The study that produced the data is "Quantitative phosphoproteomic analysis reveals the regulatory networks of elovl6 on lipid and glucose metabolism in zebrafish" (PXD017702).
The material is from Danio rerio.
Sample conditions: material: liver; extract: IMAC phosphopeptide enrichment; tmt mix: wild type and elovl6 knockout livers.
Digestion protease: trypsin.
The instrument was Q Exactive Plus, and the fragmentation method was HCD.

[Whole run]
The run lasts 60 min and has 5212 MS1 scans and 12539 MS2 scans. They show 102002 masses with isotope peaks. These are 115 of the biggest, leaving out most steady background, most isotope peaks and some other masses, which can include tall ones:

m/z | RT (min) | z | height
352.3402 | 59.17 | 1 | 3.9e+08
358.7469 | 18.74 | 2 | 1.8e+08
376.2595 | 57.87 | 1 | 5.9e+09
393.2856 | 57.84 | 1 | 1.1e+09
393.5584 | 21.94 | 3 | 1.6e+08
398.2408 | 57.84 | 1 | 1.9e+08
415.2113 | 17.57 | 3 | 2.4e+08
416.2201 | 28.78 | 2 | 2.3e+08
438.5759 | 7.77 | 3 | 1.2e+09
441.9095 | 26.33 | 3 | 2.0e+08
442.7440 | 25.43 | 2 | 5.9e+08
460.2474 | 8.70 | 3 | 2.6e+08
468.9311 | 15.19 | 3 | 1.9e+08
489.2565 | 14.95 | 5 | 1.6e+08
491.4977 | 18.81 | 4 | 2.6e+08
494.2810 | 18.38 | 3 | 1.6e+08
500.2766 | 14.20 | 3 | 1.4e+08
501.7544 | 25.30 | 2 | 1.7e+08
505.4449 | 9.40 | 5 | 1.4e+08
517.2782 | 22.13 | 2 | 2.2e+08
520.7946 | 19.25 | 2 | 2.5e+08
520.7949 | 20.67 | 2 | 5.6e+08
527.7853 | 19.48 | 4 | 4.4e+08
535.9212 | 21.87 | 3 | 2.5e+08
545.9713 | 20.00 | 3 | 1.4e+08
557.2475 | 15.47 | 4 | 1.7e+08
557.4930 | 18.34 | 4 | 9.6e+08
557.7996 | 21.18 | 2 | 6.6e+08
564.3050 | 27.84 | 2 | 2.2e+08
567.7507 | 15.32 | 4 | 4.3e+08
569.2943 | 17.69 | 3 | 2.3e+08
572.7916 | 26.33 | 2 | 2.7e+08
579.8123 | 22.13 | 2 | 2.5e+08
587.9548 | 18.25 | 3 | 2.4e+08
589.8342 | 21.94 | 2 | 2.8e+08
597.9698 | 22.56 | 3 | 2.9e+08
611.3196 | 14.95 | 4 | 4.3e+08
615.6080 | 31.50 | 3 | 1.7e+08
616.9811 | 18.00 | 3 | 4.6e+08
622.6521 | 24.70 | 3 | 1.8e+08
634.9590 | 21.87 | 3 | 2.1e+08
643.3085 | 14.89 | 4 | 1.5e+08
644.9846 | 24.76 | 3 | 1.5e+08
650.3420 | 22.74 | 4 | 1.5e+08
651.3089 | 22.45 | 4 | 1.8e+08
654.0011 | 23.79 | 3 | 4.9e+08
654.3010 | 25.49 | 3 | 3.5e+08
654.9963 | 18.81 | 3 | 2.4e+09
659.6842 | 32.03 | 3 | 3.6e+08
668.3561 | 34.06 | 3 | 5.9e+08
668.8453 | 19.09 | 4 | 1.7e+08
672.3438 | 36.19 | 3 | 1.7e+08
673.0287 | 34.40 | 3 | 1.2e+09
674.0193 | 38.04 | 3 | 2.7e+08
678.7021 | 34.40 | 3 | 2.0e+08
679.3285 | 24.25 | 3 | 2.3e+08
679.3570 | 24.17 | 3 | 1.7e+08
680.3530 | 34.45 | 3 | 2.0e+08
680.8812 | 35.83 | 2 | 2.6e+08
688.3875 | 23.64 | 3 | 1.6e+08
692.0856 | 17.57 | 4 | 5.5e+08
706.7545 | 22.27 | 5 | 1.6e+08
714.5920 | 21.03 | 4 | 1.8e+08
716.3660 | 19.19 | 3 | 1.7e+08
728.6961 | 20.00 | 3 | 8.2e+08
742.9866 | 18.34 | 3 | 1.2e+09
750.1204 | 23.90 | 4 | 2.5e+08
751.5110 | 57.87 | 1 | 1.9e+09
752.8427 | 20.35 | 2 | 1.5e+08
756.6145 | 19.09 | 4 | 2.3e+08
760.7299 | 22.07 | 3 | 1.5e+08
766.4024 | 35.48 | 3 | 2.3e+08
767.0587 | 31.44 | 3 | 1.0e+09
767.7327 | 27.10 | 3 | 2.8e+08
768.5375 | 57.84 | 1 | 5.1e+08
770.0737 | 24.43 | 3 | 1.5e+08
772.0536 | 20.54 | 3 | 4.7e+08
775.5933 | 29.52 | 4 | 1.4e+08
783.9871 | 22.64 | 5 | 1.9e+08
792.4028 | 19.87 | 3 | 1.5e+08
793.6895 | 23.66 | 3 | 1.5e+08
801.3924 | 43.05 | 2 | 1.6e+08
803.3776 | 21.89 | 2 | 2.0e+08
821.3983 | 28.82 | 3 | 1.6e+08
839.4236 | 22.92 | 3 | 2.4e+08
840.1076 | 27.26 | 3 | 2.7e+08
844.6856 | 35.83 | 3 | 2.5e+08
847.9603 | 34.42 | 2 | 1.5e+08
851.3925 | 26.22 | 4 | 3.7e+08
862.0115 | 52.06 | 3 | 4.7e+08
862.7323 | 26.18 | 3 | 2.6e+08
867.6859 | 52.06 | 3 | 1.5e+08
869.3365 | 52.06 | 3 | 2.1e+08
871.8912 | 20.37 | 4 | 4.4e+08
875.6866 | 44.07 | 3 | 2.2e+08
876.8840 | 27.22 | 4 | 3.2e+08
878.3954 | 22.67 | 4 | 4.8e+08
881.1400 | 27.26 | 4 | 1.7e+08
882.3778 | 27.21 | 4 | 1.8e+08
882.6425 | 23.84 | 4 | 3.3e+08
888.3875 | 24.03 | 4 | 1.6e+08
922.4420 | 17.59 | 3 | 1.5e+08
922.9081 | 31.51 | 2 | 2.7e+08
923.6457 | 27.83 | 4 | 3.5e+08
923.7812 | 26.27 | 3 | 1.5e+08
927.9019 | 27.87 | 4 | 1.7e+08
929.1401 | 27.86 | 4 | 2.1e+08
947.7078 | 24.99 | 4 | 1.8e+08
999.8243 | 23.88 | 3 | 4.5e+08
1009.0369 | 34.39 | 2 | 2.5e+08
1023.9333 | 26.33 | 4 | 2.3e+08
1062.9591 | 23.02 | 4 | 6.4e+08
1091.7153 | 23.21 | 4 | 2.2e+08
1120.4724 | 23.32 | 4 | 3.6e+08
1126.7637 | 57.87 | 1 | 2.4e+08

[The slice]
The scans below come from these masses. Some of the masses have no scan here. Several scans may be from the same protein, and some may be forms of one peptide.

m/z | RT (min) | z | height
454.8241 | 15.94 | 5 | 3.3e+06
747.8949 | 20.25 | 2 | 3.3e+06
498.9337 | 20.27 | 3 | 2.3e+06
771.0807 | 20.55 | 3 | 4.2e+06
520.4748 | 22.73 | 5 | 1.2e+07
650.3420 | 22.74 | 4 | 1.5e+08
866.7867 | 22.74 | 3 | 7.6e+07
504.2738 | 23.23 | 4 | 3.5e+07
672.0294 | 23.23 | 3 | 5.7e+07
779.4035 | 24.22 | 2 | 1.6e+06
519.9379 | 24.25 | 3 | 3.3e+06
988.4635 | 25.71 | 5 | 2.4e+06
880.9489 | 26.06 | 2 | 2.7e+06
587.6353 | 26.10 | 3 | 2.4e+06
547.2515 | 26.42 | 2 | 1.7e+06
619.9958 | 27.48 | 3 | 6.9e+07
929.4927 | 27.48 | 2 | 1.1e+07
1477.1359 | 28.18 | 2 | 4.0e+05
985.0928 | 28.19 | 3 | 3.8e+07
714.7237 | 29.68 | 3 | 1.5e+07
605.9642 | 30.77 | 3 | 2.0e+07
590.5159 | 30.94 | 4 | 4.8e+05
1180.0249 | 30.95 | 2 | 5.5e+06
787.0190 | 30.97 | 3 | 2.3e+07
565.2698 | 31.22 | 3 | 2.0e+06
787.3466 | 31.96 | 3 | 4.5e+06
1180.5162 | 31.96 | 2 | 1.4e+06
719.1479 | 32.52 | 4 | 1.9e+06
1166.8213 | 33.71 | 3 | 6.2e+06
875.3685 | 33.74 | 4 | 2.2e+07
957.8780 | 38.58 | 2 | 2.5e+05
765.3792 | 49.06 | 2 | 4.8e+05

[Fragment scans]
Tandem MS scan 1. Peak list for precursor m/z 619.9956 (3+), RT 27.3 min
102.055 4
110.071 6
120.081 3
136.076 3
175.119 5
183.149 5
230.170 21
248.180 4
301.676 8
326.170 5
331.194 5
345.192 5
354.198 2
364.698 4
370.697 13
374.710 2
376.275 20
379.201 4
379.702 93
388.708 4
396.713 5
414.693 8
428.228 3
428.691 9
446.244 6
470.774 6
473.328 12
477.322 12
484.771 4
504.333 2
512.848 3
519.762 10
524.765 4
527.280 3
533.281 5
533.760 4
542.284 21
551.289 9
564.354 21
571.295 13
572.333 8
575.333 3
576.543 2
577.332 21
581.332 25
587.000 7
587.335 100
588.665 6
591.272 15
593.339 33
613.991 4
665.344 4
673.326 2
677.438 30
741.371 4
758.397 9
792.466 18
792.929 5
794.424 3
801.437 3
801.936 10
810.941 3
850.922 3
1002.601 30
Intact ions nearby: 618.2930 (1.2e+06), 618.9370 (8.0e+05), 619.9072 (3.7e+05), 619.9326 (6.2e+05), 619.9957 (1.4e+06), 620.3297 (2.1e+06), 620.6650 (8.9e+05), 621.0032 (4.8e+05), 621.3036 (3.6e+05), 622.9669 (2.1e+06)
Call: [+229.1629]-TDRSS[+79.9663]PIDLSTK[+229.1629]
Confidence in the match: 98%
Source protein: E3 SUMO-protein ligase RanBP2 isoform X1 (ranbp2, A0AC58GFB4)
Peak labels: 587.335 precursor-H3PO4+++; 379.702 b5-H3PO4++; 677.438 y4; 1002.601 y7; 230.170 cleaved tag; 542.284 b8-H3PO4++; 564.354 y3; 376.275 y1; 792.466 y5; 591.272 b8++; 477.322 y2; 758.397 b5-H3PO4; 428.691 b5++; 301.676 b3++; 446.244 b2; 345.192 b4++; 326.170 int. PID; 613.991 precursor-H2O+++; 533.760 b7++; 484.771 b7-H3PO4++

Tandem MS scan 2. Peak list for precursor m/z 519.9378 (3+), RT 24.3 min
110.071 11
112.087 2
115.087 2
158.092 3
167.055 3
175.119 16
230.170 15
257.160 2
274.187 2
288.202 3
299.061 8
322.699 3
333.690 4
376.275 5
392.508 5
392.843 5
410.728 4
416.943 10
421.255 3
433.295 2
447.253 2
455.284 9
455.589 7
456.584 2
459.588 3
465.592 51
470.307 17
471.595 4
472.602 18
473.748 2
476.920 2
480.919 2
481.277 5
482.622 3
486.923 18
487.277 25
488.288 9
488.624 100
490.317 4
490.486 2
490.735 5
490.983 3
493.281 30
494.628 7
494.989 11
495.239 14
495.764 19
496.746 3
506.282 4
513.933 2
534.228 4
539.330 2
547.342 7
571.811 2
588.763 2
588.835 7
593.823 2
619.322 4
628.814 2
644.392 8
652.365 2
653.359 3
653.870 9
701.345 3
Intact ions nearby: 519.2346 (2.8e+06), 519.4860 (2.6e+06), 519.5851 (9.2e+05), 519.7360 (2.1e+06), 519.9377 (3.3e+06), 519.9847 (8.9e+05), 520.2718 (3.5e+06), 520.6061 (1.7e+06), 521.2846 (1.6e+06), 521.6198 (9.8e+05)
Call: [+229.1629]-FETGRTS[+79.9663]PVVR
Confidence in the match: 95%
Source protein: Tripartite motif-containing protein 3b isoform X1 (trim3b, A0AC58GK64)
Peak labels: 487.277 precursor-H3PO4+++; 495.764 b7-H3PO4++; 470.307 y4; 175.119 y1; 230.170 cleaved tag; 410.728 b5++; 506.282 b2; 158.092 y1-NH3; 593.823 b9-H3PO4++; 112.087 Imm-R-NH3; 539.330 y5-H3PO4; 274.187 y2; 257.160 y2-NH3; 513.933 precursor-H2O+++

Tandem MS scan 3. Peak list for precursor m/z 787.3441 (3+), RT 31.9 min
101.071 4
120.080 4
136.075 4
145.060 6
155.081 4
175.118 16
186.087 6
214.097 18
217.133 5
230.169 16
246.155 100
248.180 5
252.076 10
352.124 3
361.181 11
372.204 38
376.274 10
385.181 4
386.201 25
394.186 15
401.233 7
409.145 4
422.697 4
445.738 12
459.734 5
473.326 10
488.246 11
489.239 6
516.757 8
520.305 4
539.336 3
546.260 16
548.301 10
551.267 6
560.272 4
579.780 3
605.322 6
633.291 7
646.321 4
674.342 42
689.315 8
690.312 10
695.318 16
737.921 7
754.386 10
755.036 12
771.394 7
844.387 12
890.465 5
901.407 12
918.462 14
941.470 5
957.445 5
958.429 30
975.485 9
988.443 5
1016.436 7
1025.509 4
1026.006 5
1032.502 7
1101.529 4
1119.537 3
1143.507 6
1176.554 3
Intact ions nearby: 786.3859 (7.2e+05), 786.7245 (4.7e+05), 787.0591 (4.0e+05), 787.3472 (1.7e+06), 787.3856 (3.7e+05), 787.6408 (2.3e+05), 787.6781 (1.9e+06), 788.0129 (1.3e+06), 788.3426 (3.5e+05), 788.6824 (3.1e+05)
Call: [+229.1629]-GNFGS[+79.9663]PFGGSGQGGGPGSGGAN[+0.9840]AR
Confidence in the match: 90%
Source protein: Heterogeneous nuclear ribonucleoprotein M (hnrnpm, F1R2E0)
Peak labels: 246.155 y2; 674.342 b5-H3PO4; 958.429 y12; 175.118 y1; 230.169 cleaved tag; 546.260 y6; 394.186 y9++; 918.462 b7-H3PO4; 901.407 y11; 844.387 y10; 361.181 y3; 690.312 y8; 548.301 b3; 975.485 b8-H3PO4; 401.233 b2; 1016.436 b7; 633.291 y7; 771.394 b6-H3PO4; 1032.502 b9-H3PO4; 1143.507 y14; 186.087 int. GQ; 605.322 b4; 489.239 y5; 145.060 int. GS; 988.443 a7; 155.081 int. GP; 422.697 y10++; 385.181 y9-H2O++; 101.071 Imm-Q; 120.080 Imm-F; 520.305 a3; 1119.537 b10-H3PO4; 1176.554 b11-H3PO4

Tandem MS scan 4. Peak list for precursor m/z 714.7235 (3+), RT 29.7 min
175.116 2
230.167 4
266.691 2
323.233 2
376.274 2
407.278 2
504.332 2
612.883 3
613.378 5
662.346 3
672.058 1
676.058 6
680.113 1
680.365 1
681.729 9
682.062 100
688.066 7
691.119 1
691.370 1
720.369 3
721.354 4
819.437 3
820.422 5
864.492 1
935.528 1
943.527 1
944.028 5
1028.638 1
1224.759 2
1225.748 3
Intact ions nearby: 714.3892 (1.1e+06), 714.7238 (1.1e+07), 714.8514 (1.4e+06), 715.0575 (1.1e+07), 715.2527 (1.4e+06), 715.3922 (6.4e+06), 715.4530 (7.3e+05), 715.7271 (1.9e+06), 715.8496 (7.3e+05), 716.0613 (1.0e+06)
Call: [+229.1629]-SSTSQ[+0.9840]VPVS[+79.9663]QVSIK[+229.1629]R
Confidence in the match: 70%
Runners-up: [+229.1629]-SSTSQVPVSQVS[+79.9663]IK[+229.1629]R at M+1 [20%]
Source protein: Keratin, type I cytoskeletal 18 (krt18, Q7ZTS4) (or a close relative)
Peak labels (top candidate): 682.062 precursor-H3PO4+++; 820.422 b6; 721.354 b5; 230.167 cleaved tag; 819.437 y12++; 612.883 y9-H3PO4++; 407.278 y5-H2O++; 323.233 y3++; 175.116 y1; 1224.759 y9-H3PO4; 266.691 y2++; 935.528 b14-H3PO4++; 1028.638 y7-H3PO4; 864.492 y14-H3PO4++

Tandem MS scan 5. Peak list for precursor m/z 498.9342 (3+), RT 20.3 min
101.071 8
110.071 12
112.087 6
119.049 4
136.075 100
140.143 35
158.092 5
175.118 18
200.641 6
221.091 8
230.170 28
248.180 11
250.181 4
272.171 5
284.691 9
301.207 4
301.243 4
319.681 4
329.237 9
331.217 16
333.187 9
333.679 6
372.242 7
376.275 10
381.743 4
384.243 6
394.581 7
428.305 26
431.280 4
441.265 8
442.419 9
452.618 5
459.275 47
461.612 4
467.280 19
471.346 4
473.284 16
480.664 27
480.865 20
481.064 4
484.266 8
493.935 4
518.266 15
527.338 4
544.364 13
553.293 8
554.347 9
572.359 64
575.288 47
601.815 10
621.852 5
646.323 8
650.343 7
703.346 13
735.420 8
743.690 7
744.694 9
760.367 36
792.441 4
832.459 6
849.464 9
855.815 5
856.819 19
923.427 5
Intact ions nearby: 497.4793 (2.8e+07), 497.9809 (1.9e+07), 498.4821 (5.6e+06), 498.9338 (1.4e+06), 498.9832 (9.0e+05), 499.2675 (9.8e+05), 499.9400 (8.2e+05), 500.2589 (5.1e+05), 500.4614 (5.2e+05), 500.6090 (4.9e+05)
Call: [+229.1629]-AASIYGGAGGQGTR
Confidence in the match: 99%
Source protein: Keratin, type I cytoskeletal 18 (krt18, Q7ZTS4) (or a close relative)
Peak labels: 136.075 Imm-Y; 572.359 b4; 459.275 b3; 575.288 y6; 760.367 y9; 230.170 cleaved tag; 175.118 y1; 518.266 y5; 544.364 a4; 703.346 y8; 333.187 y3; 849.464 b7; 554.347 b4-H2O; 646.323 y7; 221.091 int. YG; 735.420 b5; 101.071 Imm-Q; 441.265 b3-H2O; 372.242 b2; 112.087 Imm-R-NH3; 923.427 y10; 158.092 y1-NH3; 431.280 a3; 301.207 b1; 792.441 b6

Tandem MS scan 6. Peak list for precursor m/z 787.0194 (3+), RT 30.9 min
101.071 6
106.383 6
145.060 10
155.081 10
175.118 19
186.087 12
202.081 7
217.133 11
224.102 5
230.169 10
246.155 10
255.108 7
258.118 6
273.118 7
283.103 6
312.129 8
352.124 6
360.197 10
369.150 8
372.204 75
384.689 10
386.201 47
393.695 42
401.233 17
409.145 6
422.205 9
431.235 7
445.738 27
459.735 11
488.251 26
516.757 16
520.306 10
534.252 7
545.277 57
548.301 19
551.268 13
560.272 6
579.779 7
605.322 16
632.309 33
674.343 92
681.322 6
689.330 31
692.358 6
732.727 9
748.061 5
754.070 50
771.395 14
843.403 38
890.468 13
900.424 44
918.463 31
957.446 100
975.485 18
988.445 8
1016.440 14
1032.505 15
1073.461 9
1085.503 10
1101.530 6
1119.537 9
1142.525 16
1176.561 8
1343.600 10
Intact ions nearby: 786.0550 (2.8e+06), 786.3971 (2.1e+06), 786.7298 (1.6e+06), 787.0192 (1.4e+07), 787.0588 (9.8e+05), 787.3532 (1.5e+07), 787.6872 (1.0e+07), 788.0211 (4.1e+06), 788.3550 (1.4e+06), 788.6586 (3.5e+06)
Relative to scan 3, the neutral mass is about 0.97 Da lighter. Shared peaks include scan 3's b2, b3, b4, b7, y1 and y2. Shifted by that mass, divided by the ion's charge: that scan's y3 to 360.197, y6 to 545.277, y7 to 632.309, y8 to 689.330, y9++ to 393.695.
Call: [+229.1629]-GNFGS[+79.9663]PFGGSGQGGGPGSGGANAR
Confidence in the match: 99%
Source protein: Heterogeneous nuclear ribonucleoprotein M (hnrnpm, F1R2E0)
Peak labels: 957.446 y12; 674.343 b5-H3PO4; 545.277 y6; 900.424 y11; 393.695 y9++; 843.403 y10; 632.309 y7; 918.463 b7-H3PO4; 689.330 y8; 488.251 y5; 548.301 b3; 175.118 y1; 975.485 b8-H3PO4; 401.233 b2; 605.322 b4; 1142.525 y14; 1032.505 b9-H3PO4; 1016.440 b7; 771.395 b6-H3PO4; 186.087 int. GQ; 384.689 y9-H2O++; 1085.503 y13; 230.169 cleaved tag; 360.197 y3; 155.081 int. GP; 246.155 y2; 145.060 int. GS; 1343.600 y17; 520.306 a3; 1119.537 b10-H3PO4; 422.205 y10++; 1073.461 b8; 1176.561 b11-H3PO4; 988.445 a7; 431.235 y4; 202.081 int. GGS; 534.252 y13-H2O++; 273.118 int. SGQ; 255.108 int. SGQ-H2O; 101.071 Imm-Q

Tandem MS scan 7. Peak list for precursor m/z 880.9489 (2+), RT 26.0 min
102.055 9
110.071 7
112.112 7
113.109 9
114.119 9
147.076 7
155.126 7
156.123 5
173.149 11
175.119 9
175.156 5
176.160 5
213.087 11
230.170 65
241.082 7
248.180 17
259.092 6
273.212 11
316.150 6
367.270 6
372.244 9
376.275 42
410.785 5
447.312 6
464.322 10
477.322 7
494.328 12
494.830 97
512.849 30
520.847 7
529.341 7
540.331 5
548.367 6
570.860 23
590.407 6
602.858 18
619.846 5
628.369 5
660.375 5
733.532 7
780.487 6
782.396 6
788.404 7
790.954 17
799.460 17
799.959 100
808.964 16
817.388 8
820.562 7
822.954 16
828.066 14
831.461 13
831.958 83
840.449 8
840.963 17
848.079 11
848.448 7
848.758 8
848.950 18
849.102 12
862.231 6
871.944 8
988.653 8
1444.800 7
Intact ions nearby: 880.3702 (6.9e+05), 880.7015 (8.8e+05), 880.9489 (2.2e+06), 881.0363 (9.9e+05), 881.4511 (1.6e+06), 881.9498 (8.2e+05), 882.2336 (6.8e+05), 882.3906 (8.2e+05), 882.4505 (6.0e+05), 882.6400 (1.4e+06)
Call: [+42.0106]-TSLDM[+15.9949]S[+79.9663]PASK[+229.1629]K[+229.1629]
Confidence in the match: 99%
Source protein: Proteasome activator complex subunit 1 (psme1, Q9PTH5)
Peak labels: 494.830 y5++; 831.958 precursor-H3PO4++; 230.170 cleaved tag; 376.275 y1; 848.950 precursor-CH4SO++; 602.858 y7-H3PO4++; 213.087 b2-H2O; 871.944 precursor-H2O++; 988.653 y5; 529.341 y6-H3PO4++; 820.562 y3; 733.532 y2; 316.150 int. SLD; 660.375 y8-H3PO4++

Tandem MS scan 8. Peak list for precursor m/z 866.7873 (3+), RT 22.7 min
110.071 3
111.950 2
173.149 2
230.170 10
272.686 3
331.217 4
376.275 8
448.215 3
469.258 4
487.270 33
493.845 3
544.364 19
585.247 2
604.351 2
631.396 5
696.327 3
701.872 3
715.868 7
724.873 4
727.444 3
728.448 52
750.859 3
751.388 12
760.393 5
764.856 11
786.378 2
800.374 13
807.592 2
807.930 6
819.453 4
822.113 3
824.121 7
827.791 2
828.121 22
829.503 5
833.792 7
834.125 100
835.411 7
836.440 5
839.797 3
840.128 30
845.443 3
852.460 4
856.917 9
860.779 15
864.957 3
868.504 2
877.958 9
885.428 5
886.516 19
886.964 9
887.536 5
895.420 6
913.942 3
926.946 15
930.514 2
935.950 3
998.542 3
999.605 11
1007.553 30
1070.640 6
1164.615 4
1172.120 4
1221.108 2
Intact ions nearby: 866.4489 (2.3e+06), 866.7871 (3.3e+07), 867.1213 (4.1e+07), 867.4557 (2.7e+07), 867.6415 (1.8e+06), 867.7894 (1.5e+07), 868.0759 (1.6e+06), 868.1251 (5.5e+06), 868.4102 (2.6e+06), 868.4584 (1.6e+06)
Call: [+229.1629]-TSS[+79.9663]PGRPAEAQHALGTPSPAK[+229.1629]
Confidence in the match: 90%
Runners-up: [+229.1629]-TS[+79.9663]SPGRPAEAQHALGTPSPAK[+229.1629] [10%]
Too few site-determining ions to place the modification firmly.
Source protein: E3 SUMO-protein ligase RanBP2 isoform X1 (ranbp2, A0AC58GFB4)
Peak labels (top candidate): 834.125 precursor-H3PO4+++; 728.448 y5; 487.270 b3-H3PO4; 1007.553 y18++; 886.516 y7; 544.364 y3; 926.946 b16-H2O++; 860.779 precursor-H2O+++; 800.374 b13++; 751.388 b13-H3PO4++; 999.605 y8; 764.856 b12++; 230.170 cleaved tag; 856.917 b14++; 886.964 b16-H3PO4++; 376.275 y1; 715.868 b12-H3PO4++; 895.420 b6; 1070.640 y9; 807.930 b14-H3PO4++; 631.396 y4; 836.440 b15-H3PO4++; 885.428 b15++; 829.503 y6; 852.460 y15++; 331.217 b1; 696.327 b11++; 110.071 Imm-H; 998.542 y18-H2O++; 272.686 y3++; 448.215 b6++; 935.950 b16++; 868.504 y7-H2O; 930.514 y16++; 604.351 y10++; 585.247 b3

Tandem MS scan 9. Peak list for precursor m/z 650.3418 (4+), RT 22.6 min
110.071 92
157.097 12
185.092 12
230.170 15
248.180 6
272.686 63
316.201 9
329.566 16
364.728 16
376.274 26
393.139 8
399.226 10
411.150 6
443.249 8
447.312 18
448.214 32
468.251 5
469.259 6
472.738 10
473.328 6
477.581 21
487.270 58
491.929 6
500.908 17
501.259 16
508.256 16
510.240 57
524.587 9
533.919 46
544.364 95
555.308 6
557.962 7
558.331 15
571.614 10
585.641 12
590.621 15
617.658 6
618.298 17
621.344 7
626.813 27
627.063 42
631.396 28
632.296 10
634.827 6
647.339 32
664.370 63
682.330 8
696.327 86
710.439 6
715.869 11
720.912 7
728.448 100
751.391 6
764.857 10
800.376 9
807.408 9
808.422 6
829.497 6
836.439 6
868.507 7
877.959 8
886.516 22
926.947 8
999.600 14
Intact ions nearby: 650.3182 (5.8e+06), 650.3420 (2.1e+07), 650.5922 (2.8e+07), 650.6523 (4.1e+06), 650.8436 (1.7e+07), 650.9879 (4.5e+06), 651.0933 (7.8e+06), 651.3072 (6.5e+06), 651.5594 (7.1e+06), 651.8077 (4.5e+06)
The same neutral mass as scan 8, in a different charge state and at about the same time. Shared peaks include scan 8's y1, y3, y3++, y4, y5, y6, y7 and y8.
Call: [+229.1629]-TSS[+79.9663]PGRPAEAQHALGTPSPAK[+229.1629]
Confidence in the match: 65%
Runners-up: [+229.1629]-TS[+79.9663]SPGRPAEAQHALGTPSPAK[+229.1629] [20%]; [+229.1629]-T[+79.9663]SSPGRPAEAQHALGTPSPAK[+229.1629] [10%]
Too few site-determining ions to place the modification firmly.
Source protein: E3 SUMO-protein ligase RanBP2 isoform X1 (ranbp2, A0AC58GFB4)
Peak labels (top candidate): 728.448 y5; 544.364 y3; 110.071 Imm-H; 696.327 b11++; 272.686 y3++; 487.270 b3-H3PO4; 510.240 b12+++; 533.919 b13+++; 448.214 b6++; 647.339 b11-H3PO4++; 631.396 y4; 376.274 y1; 886.516 y7; 447.312 y2; 364.728 y5++; 230.170 cleaved tag; 590.621 b15+++; 999.600 y8; 185.092 int. PS; 157.097 int. PS-CO; 715.869 b12-H3PO4++; 764.857 b12++; 399.226 b6-H3PO4++; 571.614 b14+++; 632.296 b10++; 316.201 y4++; 800.376 b13++; 926.947 b16-H2O++; 868.507 y7-H2O; 751.391 b13-H3PO4++; 836.439 b15-H3PO4++; 829.497 y6; 710.439 y5-H2O

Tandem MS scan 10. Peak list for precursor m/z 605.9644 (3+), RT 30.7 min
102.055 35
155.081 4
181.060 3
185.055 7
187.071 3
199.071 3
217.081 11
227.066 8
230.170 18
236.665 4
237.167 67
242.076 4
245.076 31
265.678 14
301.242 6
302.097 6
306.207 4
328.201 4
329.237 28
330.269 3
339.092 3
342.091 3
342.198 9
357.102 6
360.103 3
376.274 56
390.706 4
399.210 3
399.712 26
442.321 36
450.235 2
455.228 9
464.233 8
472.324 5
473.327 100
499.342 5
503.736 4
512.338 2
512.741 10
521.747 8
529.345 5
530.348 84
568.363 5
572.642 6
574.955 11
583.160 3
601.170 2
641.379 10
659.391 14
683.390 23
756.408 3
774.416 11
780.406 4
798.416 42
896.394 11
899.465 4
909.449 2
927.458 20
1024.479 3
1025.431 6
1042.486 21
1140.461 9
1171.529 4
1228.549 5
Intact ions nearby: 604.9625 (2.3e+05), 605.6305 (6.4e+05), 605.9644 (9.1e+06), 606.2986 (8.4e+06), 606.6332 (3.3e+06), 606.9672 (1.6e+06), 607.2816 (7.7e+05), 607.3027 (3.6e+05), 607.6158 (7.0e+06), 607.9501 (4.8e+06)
Call: no confident match

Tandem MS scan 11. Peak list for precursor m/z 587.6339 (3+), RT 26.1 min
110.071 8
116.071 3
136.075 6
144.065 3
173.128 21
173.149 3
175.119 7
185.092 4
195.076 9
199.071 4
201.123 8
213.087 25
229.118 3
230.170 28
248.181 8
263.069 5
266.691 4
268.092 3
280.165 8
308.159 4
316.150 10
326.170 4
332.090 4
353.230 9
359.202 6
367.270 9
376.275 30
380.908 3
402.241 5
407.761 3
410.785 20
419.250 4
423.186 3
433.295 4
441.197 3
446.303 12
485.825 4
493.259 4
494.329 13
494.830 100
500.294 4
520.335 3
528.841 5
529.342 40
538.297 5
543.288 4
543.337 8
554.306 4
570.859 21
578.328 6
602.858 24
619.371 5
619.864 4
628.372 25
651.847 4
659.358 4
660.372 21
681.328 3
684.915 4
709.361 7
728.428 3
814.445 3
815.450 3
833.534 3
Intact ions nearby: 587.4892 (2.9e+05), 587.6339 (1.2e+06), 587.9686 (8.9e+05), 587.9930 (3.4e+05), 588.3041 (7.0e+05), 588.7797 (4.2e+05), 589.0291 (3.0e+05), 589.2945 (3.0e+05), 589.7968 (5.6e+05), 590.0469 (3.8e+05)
Call: [+42.0106]-TSLDM[+15.9949]S[+79.9663]PASK[+229.1629]K[+229.1629]
Confidence in the match: 99%
Source protein: Proteasome activator complex subunit 1 (psme1, Q9PTH5)
Peak labels: 494.830 y5++; 529.342 y6-H3PO4++; 376.275 y1; 230.170 cleaved tag; 213.087 b2-H2O; 602.858 y7-H3PO4++; 173.128 int. SL-CO; 660.372 y8-H3PO4++; 410.785 y3++; 446.303 y4++; 316.150 int. SLD; 367.270 y2++; 201.123 int. SL; 709.361 y8++; 578.328 y6++; 263.069 int. DM[+15.9949]; 485.825 y5-H2O++; 326.170 b3-H2O; 651.847 y7++; 441.197 b4-H2O; 229.118 int. LD; 144.065 b1; 116.071 a1

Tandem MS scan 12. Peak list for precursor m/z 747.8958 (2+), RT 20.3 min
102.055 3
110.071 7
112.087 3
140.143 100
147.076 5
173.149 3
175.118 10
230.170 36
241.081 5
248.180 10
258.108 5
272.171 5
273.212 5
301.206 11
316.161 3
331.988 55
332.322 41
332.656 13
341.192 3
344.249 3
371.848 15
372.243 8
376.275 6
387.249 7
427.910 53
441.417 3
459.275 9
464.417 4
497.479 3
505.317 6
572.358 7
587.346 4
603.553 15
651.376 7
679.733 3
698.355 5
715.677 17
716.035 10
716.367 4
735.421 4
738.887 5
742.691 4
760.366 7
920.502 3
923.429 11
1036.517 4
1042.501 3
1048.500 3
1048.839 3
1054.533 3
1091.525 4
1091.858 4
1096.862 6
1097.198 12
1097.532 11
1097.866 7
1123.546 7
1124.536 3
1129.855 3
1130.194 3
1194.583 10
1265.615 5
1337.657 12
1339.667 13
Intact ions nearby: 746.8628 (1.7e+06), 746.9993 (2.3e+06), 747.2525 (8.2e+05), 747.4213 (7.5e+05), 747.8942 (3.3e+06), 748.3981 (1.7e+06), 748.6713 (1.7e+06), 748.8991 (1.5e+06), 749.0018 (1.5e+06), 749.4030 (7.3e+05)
Same neutral mass as scan 5, at another charge and at about the same time. The peaks in common include that scan's b1, b2, b3, b4, b5, y1, y9 and y10.
Call: [+229.1629]-AASIYGGAGGQGTR
Confidence in the match: 99%
Source protein: Keratin, type I cytoskeletal 18 (krt18, Q7ZTS4) (or a close relative)
Peak labels: 230.170 cleaved tag; 923.429 y10; 301.206 b1; 175.118 y1; 1194.583 y13; 459.275 b3; 372.243 b2; 1123.546 y12; 572.358 b4; 760.366 y9; 273.212 a1; 738.887 precursor-H2O++; 735.421 b5; 1036.517 y11; 920.502 b8; 344.249 a2; 112.087 Imm-R-NH3; 316.161 y3-NH3

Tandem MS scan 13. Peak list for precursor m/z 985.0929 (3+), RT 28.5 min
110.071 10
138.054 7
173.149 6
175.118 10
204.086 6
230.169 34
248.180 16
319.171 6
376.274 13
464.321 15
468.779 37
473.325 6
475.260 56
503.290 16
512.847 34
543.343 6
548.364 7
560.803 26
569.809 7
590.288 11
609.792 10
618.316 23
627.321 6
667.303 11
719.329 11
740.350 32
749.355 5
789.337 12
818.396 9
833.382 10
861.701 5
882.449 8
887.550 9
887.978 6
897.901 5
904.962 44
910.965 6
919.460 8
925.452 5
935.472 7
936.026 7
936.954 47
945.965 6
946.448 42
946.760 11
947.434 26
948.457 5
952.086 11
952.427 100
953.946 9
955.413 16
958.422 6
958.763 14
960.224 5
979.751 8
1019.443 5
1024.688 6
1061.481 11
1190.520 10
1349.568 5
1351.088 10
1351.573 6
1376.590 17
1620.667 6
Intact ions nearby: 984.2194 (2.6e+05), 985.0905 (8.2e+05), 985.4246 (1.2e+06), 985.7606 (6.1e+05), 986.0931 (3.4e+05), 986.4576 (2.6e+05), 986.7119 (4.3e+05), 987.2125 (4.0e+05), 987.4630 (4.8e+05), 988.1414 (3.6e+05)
Call: [+229.1629]-SK[+229.1629]FDS[+79.9663]DDEDGEEDGAVEDGVSGR
Confidence in the match: 95%
Source protein: Arginine/serine-rich protein PNISR isoform X1 (pnisr, A0AC58HGZ0)
Peak labels: 952.427 precursor-H3PO4+++; 475.260 y5; 946.448 y10; 468.779 b4++; 230.169 cleaved tag; 740.350 b9-H3PO4++; 560.803 b6-H3PO4++; 618.316 b7-H3PO4++; 1376.590 y14; 955.413 b13-H3PO4++; 503.290 b5-H3PO4++; 789.337 b9++; 590.288 y6; 719.329 y7; 1061.481 y11; 667.303 b7++; 833.382 b11-H3PO4++; 609.792 b6++; 1190.520 y12; 175.118 y1; 818.396 y8; 319.171 y3; 1620.667 y16; 1019.443 b15-H3PO4++; 897.901 b12-H3PO4++

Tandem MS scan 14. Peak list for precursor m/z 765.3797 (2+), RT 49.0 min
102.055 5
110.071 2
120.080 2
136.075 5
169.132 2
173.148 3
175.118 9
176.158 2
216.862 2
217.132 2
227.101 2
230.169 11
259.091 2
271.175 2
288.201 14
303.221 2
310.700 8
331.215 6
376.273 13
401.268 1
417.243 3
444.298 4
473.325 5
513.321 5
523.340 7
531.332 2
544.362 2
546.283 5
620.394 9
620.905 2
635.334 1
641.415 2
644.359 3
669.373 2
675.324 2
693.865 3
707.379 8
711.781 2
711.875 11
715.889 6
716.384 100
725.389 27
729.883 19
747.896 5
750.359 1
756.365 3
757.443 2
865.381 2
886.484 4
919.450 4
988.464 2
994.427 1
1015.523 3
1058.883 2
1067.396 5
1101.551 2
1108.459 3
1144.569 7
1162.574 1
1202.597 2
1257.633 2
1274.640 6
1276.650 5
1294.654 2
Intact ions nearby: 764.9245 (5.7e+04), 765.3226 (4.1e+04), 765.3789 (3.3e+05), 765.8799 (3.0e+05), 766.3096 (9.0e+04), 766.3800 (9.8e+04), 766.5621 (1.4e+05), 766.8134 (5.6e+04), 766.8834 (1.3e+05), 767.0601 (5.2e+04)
Call: [+229.1629]-TLS[+79.9663]MIEEEIR
Confidence in the match: 99%
Source protein: Palm2 and akap2 fusion isoform X1 (palm2akap2, A0AB32U0R7)
Peak labels: 716.384 precursor-H3PO4++; 288.201 y2; 230.169 cleaved tag; 175.118 y1; 1144.569 b8-H3PO4; 331.215 b1; 513.321 b3-H3PO4; 546.283 y4; 102.055 Imm-E; 886.484 b6-H3PO4; 919.450 y7; 444.298 b2; 417.243 y3; 756.365 precursor-H2O++; 1015.523 b7-H3PO4; 644.359 b4-H3PO4; 757.443 b5-H3PO4; 271.175 y2-NH3; 1101.551 y9-H3PO4; 988.464 y8-H3PO4; 675.324 y5; 303.221 a1; 259.091 int. EE

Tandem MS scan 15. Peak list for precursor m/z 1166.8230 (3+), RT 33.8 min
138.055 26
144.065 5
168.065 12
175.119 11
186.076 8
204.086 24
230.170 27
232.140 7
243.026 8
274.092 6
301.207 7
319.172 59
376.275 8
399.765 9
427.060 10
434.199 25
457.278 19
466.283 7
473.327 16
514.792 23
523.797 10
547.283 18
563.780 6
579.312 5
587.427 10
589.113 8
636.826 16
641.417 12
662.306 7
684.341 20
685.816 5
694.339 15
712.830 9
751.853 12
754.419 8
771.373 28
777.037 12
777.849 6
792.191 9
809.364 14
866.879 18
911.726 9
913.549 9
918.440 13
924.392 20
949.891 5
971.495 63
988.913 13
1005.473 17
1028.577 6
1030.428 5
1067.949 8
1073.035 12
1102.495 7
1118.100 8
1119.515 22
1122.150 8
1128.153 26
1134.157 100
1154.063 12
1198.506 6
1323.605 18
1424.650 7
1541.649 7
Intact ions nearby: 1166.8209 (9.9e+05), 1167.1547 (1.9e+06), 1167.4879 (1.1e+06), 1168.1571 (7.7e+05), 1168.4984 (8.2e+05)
Call: [+229.1629]-K[+229.1629]AAS[+79.9663]DDEDDDDDDETGFNSFSHLDSGR
Confidence in the match: 99%
Source protein: DNA topoisomerase 2 (top2b, Q1LUT2)
Peak labels: 1134.157 precursor-H3PO4+++; 319.172 y3; 771.373 y7; 230.170 cleaved tag; 434.199 y4; 514.792 b6-H3PO4++; 1119.515 y10; 684.341 y6; 924.392 b13-H3PO4++; 457.278 b5-H3PO4++; 547.283 y5; 1323.605 y12; 866.879 b12-H3PO4++; 1005.473 y9; 636.826 b8-H3PO4++; 694.339 b9-H3PO4++; 809.364 b11-H3PO4++; 918.440 y8; 988.913 b14-H3PO4++; 751.853 b10-H3PO4++; 175.119 y1; 587.427 b1; 913.549 b5-H3PO4; 399.765 b4-H3PO4++; 712.830 y13++; 1067.949 b16-H3PO4++; 1424.650 y13; 1102.495 y10-NH3; 662.306 y12++; 232.140 y2; 1541.649 b24-H3PO4++; 1028.577 b6-H3PO4; 563.780 b6++; 1198.506 b18-H3PO4++; 579.312 b7-H3PO4++; 685.816 b8++; 949.891 y17++

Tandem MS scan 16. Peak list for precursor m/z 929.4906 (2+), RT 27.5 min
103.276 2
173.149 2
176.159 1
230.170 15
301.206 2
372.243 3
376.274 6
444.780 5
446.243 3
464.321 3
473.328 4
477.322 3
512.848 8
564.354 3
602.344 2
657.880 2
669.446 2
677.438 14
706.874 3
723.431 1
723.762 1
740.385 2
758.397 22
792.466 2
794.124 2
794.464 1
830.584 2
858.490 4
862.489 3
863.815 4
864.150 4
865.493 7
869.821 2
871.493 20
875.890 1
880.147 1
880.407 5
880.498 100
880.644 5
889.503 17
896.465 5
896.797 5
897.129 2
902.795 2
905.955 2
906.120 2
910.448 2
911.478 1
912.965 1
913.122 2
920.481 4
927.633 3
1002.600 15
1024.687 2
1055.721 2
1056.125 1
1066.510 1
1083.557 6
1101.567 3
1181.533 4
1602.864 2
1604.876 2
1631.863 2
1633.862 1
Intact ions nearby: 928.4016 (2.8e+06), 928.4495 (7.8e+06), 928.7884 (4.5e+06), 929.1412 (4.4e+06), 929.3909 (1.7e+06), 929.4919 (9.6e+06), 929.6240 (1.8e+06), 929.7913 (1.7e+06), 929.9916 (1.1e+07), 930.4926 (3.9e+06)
The same neutral mass as scan 1, in a different charge state and at about the same time. The peaks in common include scan 1's b2, y1, y2, y3, y4, y5 and y7.
Call: [+229.1629]-TDRSS[+79.9663]PIDLSTK[+229.1629]
Confidence in the match: 85%
Runners-up: [+229.1629]-TDRS[+79.9663]SPIDLSTK[+229.1629] [15%]
Too few site-determining ions to place the modification firmly.
Source protein: E3 SUMO-protein ligase RanBP2 isoform X1 (ranbp2, A0AC58GFB4)
Peak labels (top candidate): 880.498 precursor-H3PO4++; 758.397 b5-H3PO4; 1002.600 y7; 230.170 cleaved tag; 677.438 y4; 1083.557 b8-H3PO4; 376.274 y1; 920.481 precursor-H2O++; 1181.533 b8; 564.354 y3; 446.243 b2; 706.874 y10++; 477.322 y2; 657.880 y10-H3PO4++; 792.466 y5; 602.344 b3; 1066.510 b7

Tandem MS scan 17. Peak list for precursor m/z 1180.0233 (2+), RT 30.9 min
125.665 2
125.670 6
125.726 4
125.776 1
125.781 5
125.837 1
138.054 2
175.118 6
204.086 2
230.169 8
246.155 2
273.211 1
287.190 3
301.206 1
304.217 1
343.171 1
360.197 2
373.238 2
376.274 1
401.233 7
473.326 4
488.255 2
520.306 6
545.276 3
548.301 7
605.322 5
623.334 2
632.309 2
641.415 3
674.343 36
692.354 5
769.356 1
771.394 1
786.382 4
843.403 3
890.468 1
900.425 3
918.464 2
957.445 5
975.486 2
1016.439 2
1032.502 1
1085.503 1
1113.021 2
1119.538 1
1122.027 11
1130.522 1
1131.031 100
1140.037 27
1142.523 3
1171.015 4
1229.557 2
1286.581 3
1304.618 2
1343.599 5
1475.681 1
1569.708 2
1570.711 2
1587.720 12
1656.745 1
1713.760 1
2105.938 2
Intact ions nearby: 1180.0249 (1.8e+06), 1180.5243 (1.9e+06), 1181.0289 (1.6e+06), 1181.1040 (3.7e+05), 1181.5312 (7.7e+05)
Same neutral mass as scan 6, at another charge and at about the same time. The peaks in common include scan 6's y6, y7, y10, y11, y12, y13, y14 and y17.
Call: [+229.1629]-GNFGS[+79.9663]PFGGSGQGGGPGSGGANAR
Confidence in the match: 99%
Source protein: Heterogeneous nuclear ribonucleoprotein M (hnrnpm, F1R2E0)
Peak labels: 1131.031 precursor-H3PO4++; 674.343 b5-H3PO4; 1587.720 y19; 230.169 cleaved tag; 401.233 b2; 548.301 b3; 520.306 a3; 175.118 y1; 605.322 b4; 1343.599 y17; 957.445 y12; 786.382 y9; 1171.015 precursor-H2O++; 545.276 y6; 1142.523 y14; 1286.581 y16; 843.403 y10; 287.190 b1; 900.425 y11; 246.155 y2; 975.486 b8-H3PO4; 1229.557 y15; 918.464 b7-H3PO4; 373.238 a2; 488.255 y5; 360.197 y3; 632.309 y7; 1304.618 b12-H3PO4; 1570.711 y19-H2O M+1; 1016.439 b7; 1569.708 y19-H2O; 1085.503 y13; 1713.760 y21-H3PO4; 771.394 b6-H3PO4; 1475.681 b15-H3PO4; 1032.502 b9-H3PO4; 1656.745 y20-H3PO4; 343.171 y3-NH3; 1119.538 b10-H3PO4; 769.356 y9-NH3

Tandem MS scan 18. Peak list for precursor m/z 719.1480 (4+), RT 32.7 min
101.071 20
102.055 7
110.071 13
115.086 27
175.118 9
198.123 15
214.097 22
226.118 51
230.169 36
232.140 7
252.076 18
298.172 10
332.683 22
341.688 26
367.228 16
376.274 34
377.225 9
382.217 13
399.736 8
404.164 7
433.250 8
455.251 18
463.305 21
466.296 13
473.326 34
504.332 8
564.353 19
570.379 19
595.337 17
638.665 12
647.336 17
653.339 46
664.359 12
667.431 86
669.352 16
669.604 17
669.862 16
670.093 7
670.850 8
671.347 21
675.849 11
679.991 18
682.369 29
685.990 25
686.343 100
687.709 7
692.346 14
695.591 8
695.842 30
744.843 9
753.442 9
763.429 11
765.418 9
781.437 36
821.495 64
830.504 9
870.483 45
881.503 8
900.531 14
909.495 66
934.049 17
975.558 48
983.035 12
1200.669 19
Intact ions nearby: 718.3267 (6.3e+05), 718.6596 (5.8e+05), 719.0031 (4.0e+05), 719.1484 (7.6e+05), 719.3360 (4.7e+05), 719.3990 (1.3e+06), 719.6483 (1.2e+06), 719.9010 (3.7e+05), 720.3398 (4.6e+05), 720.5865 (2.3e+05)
Call: [+229.1629]-HVESVQPQPLVERPTVT[+79.9663]PPPK[+229.1629]
Confidence in the match: 80%
Runners-up: [+229.1629]-HVESVQPQPLVERPT[+79.9663]VTPPPK[+229.1629] [15%]
Too few site-determining ions to place the modification firmly.
Source protein: Palm2 and akap2 fusion isoform X1 (palm2akap2, A0AB32U0R7)
Peak labels (top candidate): 667.431 y4; 909.495 b6; 821.495 y13-H3PO4++; 226.118 int. QP; 870.483 y13++; 230.169 cleaved tag; 781.437 b5; 376.274 y1; 473.326 y2; 682.369 b4; 341.688 b4++; 332.683 b4-H2O++; 101.071 Imm-Q; 570.379 y3; 1200.669 b20-H3PO4++; 455.251 b6++; 595.337 b3; 934.049 y15-H3PO4++; 367.228 b1; 198.123 int. QP-CO; 466.296 b2; 110.071 Imm-H; 382.217 b5-H2O++; 983.035 y15++; 664.359 b4-H2O; 763.429 b5-H2O; 298.172 b3++; 765.418 y11++; 753.442 a5; 881.503 a6; 102.055 Imm-E

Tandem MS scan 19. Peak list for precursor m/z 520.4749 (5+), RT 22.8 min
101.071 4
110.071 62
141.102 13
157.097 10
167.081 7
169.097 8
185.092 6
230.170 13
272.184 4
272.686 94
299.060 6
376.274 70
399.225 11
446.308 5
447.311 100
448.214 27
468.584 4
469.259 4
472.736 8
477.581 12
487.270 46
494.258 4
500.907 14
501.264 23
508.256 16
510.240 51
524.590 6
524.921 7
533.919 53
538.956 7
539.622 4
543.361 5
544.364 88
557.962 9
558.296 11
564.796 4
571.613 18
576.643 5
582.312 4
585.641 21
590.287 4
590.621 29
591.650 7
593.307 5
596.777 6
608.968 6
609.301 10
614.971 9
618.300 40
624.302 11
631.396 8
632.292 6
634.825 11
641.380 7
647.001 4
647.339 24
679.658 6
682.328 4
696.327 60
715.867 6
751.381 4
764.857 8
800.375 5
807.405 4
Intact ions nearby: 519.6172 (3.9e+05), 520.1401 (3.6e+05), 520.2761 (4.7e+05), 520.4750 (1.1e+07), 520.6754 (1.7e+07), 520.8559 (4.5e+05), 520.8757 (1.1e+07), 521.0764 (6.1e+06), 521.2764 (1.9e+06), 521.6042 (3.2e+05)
The same neutral mass as scan 8, in a different charge state and at about the same time. Shared peaks include scan 8's b6++, b11++, b12++, b13++, y1, y3, y3++ and y4.
Call: [+229.1629]-TSS[+79.9663]PGRPAEAQHALGTPSPAK[+229.1629]
Confidence in the match: 70%
Runners-up: [+229.1629]-TS[+79.9663]SPGRPAEAQHALGTPSPAK[+229.1629] [25%]; [+229.1629]-T[+79.9663]SSPGRPAEAQHALGTPSPAK[+229.1629] [5%]
Too few site-determining ions to place the modification firmly.
Source protein: E3 SUMO-protein ligase RanBP2 isoform X1 (ranbp2, A0AC58GFB4)
Peak labels (top candidate): 447.311 y2; 272.686 y3++; 544.364 y3; 376.274 y1; 110.071 Imm-H; 696.327 b11++; 533.919 b13+++; 510.240 b12+++; 487.270 b3-H3PO4; 590.621 b15+++; 448.214 b6++; 647.339 b11-H3PO4++; 571.613 b14+++; 230.170 cleaved tag; 141.102 int. PA-CO; 624.302 b16+++; 399.225 b6-H3PO4++; 157.097 int. PS-CO; 764.857 b12++; 169.097 int. PA; 631.396 y4; 167.081 int. PS-H2O; 632.292 b10++; 715.867 b12-H3PO4++; 596.777 b9++; 185.092 int. PS; 800.375 b13++; 751.381 b13-H3PO4++; 101.071 Imm-Q

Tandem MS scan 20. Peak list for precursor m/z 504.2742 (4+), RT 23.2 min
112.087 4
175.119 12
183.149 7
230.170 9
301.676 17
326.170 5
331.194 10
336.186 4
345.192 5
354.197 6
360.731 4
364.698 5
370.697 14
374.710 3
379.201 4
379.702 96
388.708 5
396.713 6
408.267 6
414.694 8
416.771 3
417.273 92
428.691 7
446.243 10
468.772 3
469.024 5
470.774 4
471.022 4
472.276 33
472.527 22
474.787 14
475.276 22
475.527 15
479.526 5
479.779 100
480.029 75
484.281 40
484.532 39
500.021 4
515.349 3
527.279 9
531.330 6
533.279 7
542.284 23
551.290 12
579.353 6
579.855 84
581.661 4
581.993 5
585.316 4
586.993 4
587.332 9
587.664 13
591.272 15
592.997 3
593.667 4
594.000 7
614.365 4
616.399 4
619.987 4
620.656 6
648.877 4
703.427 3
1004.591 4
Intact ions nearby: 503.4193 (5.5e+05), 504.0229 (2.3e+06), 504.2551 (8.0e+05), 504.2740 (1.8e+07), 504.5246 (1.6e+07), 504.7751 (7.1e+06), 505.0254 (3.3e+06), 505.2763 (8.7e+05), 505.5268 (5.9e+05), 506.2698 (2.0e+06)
Compared with scan 1, the neutral mass is about 156.10 Da heavier. The peaks in common include that scan's b2, b3++, b4++, b5++ and b8++.
Call: [+229.1629]-TDRSS[+79.9663]PIDLSTK[+229.1629]R
Confidence in the match: 95%
Source protein: E3 SUMO-protein ligase RanBP2 isoform X1 (ranbp2, A0AC58GFB4)
Peak labels: 479.779 precursor-H3PO4++++; 379.702 b5-H3PO4++; 417.273 y5++; 579.855 y8++; 480.029 precursor-H3PO4++++ M+1; 542.284 b8-H3PO4++; 301.676 b3++; 591.272 b8++; 474.787 y6++; 175.119 y1; 446.243 b2; 230.170 cleaved tag; 428.691 b5++; 408.267 y5-H2O++; 531.330 y7++; 345.192 b4++; 326.170 int. PID; 336.186 b4-H2O++; 500.021 precursor-NH3++++; 616.399 y3-NH3; 614.365 y9-H3PO4++; 585.316 b3-NH3; 360.731 y4++; 112.087 Imm-R-NH3; 703.427 y4-NH3; 515.349 y2-NH3

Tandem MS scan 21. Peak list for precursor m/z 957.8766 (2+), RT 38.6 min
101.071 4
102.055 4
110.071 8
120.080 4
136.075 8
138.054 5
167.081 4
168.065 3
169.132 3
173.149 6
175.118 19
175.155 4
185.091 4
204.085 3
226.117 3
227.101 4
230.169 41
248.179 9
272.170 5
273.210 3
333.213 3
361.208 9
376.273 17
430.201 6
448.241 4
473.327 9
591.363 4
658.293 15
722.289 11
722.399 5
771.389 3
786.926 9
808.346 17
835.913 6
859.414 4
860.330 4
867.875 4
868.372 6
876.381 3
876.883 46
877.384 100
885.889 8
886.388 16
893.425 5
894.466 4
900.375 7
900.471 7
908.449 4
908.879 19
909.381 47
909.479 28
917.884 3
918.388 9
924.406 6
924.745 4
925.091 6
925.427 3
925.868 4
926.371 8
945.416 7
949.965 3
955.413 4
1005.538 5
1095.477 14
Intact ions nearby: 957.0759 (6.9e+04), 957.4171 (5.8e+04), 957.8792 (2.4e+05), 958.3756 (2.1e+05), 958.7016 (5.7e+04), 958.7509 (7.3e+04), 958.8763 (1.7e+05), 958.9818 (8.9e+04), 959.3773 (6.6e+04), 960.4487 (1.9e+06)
Call: [+229.1629]-MSGGMDFAS[+79.9663]PMGM[+15.9949]DR
Confidence in the match: 55%
Runners-up: [+229.1629]-MSGGMDFAS[+79.9663]PM[+15.9949]GMDR [35%]
Too few site-determining ions to place the modification firmly.
Source protein: Heterogeneous nuclear ribonucleoprotein M (hnrnpm, F1R2E0)
Peak labels (top candidate): 230.169 cleaved tag; 908.879 precursor-H3PO4++; 175.118 y1; 808.346 b6; 658.293 y6-CH4SO; 1095.477 b9-H3PO4; 722.289 y6; 361.208 b1; 926.371 precursor-CH4SO++ M+1; 430.201 y4-CH4SO; 120.080 Imm-F; 925.868 precursor-CH4SO++; 955.413 b7; 448.241 b2; 333.213 a1

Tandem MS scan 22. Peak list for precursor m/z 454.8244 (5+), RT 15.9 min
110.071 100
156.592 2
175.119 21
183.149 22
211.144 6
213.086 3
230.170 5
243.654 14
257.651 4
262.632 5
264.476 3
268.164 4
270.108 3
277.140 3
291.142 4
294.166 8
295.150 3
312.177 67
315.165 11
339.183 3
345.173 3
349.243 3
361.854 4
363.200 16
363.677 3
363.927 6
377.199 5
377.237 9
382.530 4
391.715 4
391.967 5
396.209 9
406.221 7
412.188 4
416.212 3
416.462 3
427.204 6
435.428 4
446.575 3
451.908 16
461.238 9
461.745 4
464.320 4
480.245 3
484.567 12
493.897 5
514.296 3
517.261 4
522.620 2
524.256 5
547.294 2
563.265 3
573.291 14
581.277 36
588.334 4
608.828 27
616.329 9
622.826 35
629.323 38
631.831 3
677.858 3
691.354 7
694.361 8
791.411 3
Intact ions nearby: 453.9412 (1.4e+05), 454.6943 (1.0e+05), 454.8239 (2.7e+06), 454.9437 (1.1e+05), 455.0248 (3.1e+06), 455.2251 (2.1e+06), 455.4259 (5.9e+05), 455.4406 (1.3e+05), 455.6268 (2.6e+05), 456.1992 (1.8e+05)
Call: [+229.1629]-FHDHRPGS[+79.9663]VHPLGPDHR
Confidence in the match: 99%
Source protein: Alpha-2-HS-glycoprotein 1 precursor (ahsg1, A0A8M1PKY8)
Peak labels: 110.071 Imm-H; 312.177 y2; 629.323 b3; 581.277 y5; 622.826 b9-H3PO4++; 183.149 int. PL-CO; 175.119 y1; 573.291 b8-H3PO4++; 315.165 b3++; 396.209 y7++; 377.237 b1; 294.166 y2-H2O; 694.361 y6; 691.354 b10-H3PO4++; 211.144 int. PL; 427.204 y3; 524.256 y4; 230.170 cleaved tag; 262.632 y4++; 493.897 b10+++; 268.164 int. PLG; 461.745 b5++; 291.142 y5++; 257.651 b2++; 514.296 b2; 480.245 int. PLGPD; 213.086 int. PD; 563.265 y5-H2O; 264.476 y7+++; 791.411 y7; 270.108 int. GPD; 349.243 a1; 295.150 y2-NH3; 156.592 y2++

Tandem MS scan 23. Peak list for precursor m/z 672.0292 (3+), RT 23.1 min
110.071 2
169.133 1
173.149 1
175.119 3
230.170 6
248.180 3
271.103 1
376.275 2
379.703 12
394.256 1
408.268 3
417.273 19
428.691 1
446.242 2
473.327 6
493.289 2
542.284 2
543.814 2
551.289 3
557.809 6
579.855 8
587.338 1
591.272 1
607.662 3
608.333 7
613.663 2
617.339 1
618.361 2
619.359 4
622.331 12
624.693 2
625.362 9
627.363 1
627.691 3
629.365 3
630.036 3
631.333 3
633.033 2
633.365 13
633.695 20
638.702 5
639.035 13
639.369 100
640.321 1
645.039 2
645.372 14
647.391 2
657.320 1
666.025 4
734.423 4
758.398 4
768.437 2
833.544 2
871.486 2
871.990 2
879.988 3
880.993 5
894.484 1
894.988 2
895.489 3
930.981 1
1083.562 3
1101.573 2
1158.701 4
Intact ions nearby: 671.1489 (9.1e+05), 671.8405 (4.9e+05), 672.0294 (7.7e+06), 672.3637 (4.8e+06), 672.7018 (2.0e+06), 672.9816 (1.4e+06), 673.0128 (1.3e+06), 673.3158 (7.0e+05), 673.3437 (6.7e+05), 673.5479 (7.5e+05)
Same neutral mass as scan 20, in a different charge state and at about the same time. Recurring here: scan 20's b2, b5++, b8++, y1, y5++ and y8++.
Call: [+229.1629]-TDRSS[+79.9663]PIDLSTK[+229.1629]R
Confidence in the match: 80%
Runners-up: [+229.1629]-TDRS[+79.9663]SPIDLSTK[+229.1629]R [10%]
Too few site-determining ions to place the modification firmly.
Source protein: E3 SUMO-protein ligase RanBP2 isoform X1 (ranbp2, A0AC58GFB4)
Peak labels (top candidate): 639.369 precursor-H3PO4+++; 417.273 y5++; 379.703 b5-H3PO4++; 579.855 y8++; 230.170 cleaved tag; 1158.701 y8; 666.025 precursor-H2O+++; 758.398 b5-H3PO4; 175.119 y1; 1083.562 b8-H3PO4; 408.268 y5-H2O++; 871.990 b12-H3PO4++ M+1; 833.544 y5; 446.242 b2; 871.486 b12-H3PO4++; 542.284 b8-H3PO4++; 591.272 b8++; 428.691 b5++

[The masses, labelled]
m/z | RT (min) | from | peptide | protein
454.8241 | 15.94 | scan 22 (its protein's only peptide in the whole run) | [+229.1629]-FHDHRPGS[+79.9663]VHPLGPDHR | ahsg1 (rests on one peptide)
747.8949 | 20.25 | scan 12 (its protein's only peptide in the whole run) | [+229.1629]-AASIYGGAGGQGTR | krt18 (or a close relative) (rests on one peptide)
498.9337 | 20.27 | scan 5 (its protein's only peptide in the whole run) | [+229.1629]-AASIYGGAGGQGTR | krt18 (or a close relative) (rests on one peptide)
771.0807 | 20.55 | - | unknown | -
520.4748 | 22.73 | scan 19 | [+229.1629]-TSS[+79.9663]PGRPAEAQHALGTPSPAK[+229.1629] (site uncertain) | ranbp2
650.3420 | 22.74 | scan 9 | [+229.1629]-TSS[+79.9663]PGRPAEAQHALGTPSPAK[+229.1629] (site uncertain) | ranbp2
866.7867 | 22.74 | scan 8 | [+229.1629]-TSS[+79.9663]PGRPAEAQHALGTPSPAK[+229.1629] (site uncertain) | ranbp2
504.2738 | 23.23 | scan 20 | [+229.1629]-TDRSS[+79.9663]PIDLSTK[+229.1629]R | ranbp2
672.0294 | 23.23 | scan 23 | [+229.1629]-TDRSS[+79.9663]PIDLSTK[+229.1629]R (site uncertain) | ranbp2
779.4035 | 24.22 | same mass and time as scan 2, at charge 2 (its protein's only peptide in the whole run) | [+229.1629]-FETGRTS[+79.9663]PVVR | trim3b (rests on one peptide)
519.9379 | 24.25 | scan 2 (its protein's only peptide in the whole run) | [+229.1629]-FETGRTS[+79.9663]PVVR | trim3b (rests on one peptide)
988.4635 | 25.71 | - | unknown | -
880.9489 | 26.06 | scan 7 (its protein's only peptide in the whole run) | [+42.0106]-TSLDM[+15.9949]S[+79.9663]PASK[+229.1629]K[+229.1629] | psme1 (rests on one peptide)
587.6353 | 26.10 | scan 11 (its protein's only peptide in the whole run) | [+42.0106]-TSLDM[+15.9949]S[+79.9663]PASK[+229.1629]K[+229.1629] | psme1 (rests on one peptide)
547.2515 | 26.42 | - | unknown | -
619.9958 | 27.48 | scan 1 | [+229.1629]-TDRSS[+79.9663]PIDLSTK[+229.1629] | ranbp2
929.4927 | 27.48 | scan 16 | [+229.1629]-TDRSS[+79.9663]PIDLSTK[+229.1629] (site uncertain) | ranbp2
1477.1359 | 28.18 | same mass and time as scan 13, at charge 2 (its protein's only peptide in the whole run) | [+229.1629]-SK[+229.1629]FDS[+79.9663]DDEDGEEDGAVEDGVSGR | pnisr (rests on one peptide)
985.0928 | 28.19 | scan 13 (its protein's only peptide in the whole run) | [+229.1629]-SK[+229.1629]FDS[+79.9663]DDEDGEEDGAVEDGVSGR | pnisr (rests on one peptide)
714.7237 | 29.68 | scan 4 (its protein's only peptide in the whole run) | [+229.1629]-SSTSQ[+0.9840]VPVS[+79.9663]QVSIK[+229.1629]R (modification uncertain) | krt18 (or a close relative) (rests on one peptide)
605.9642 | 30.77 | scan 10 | unknown | -
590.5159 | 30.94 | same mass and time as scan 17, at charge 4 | [+229.1629]-GNFGS[+79.9663]PFGGSGQGGGPGSGGANAR | hnrnpm
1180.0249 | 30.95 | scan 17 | [+229.1629]-GNFGS[+79.9663]PFGGSGQGGGPGSGGANAR | hnrnpm
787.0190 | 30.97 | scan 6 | [+229.1629]-GNFGS[+79.9663]PFGGSGQGGGPGSGGANAR | hnrnpm
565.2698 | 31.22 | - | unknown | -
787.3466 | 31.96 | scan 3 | [+229.1629]-GNFGS[+79.9663]PFGGSGQGGGPGSGGAN[+0.9840]AR | hnrnpm
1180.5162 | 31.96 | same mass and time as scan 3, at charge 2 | [+229.1629]-GNFGS[+79.9663]PFGGSGQGGGPGSGGAN[+0.9840]AR | hnrnpm
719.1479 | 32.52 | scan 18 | [+229.1629]-HVESVQPQPLVERPTVT[+79.9663]PPPK[+229.1629] (site uncertain) | palm2akap2
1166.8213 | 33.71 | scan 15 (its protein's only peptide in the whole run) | [+229.1629]-K[+229.1629]AAS[+79.9663]DDEDDDDDDETGFNSFSHLDSGR | top2b (rests on one peptide)
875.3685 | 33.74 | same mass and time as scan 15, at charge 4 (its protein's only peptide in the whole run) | [+229.1629]-K[+229.1629]AAS[+79.9663]DDEDDDDDDETGFNSFSHLDSGR | top2b (rests on one peptide)
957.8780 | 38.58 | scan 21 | [+229.1629]-MSGGMDFAS[+79.9663]PMGM[+15.9949]DR (site uncertain) | hnrnpm
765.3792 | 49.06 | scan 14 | [+229.1629]-TLS[+79.9663]MIEEEIR | palm2akap2

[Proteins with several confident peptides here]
- Scans 1, 8, 9, 16, 19, 20 and 23: 3 peptides of E3 SUMO-protein ligase RanBP2 isoform X1 (ranbp2, A0AC58GFB4). These scans cover residues 517-537 and 2283-2295 of its 2746 residues.
- Scans 3, 6, 17 and 21: 2 peptides of Heterogeneous nuclear ribonucleoprotein M (hnrnpm, F1R2E0). These scans cover residues 543-557 and 612-635 of its 715 residues.
- Scans 4, 5 and 12: 2 peptides of Keratin, type I cytoskeletal 18 (krt18, Q7ZTS4). These scans cover residues 11-25 and 34-47 of its 431 residues.
- Scans 14 and 18: 2 peptides of Palm2 and akap2 fusion isoform X1 (palm2akap2, A0AB32U0R7). These scans cover residues 1008-1028 and 1111-1120 of its 1274 residues.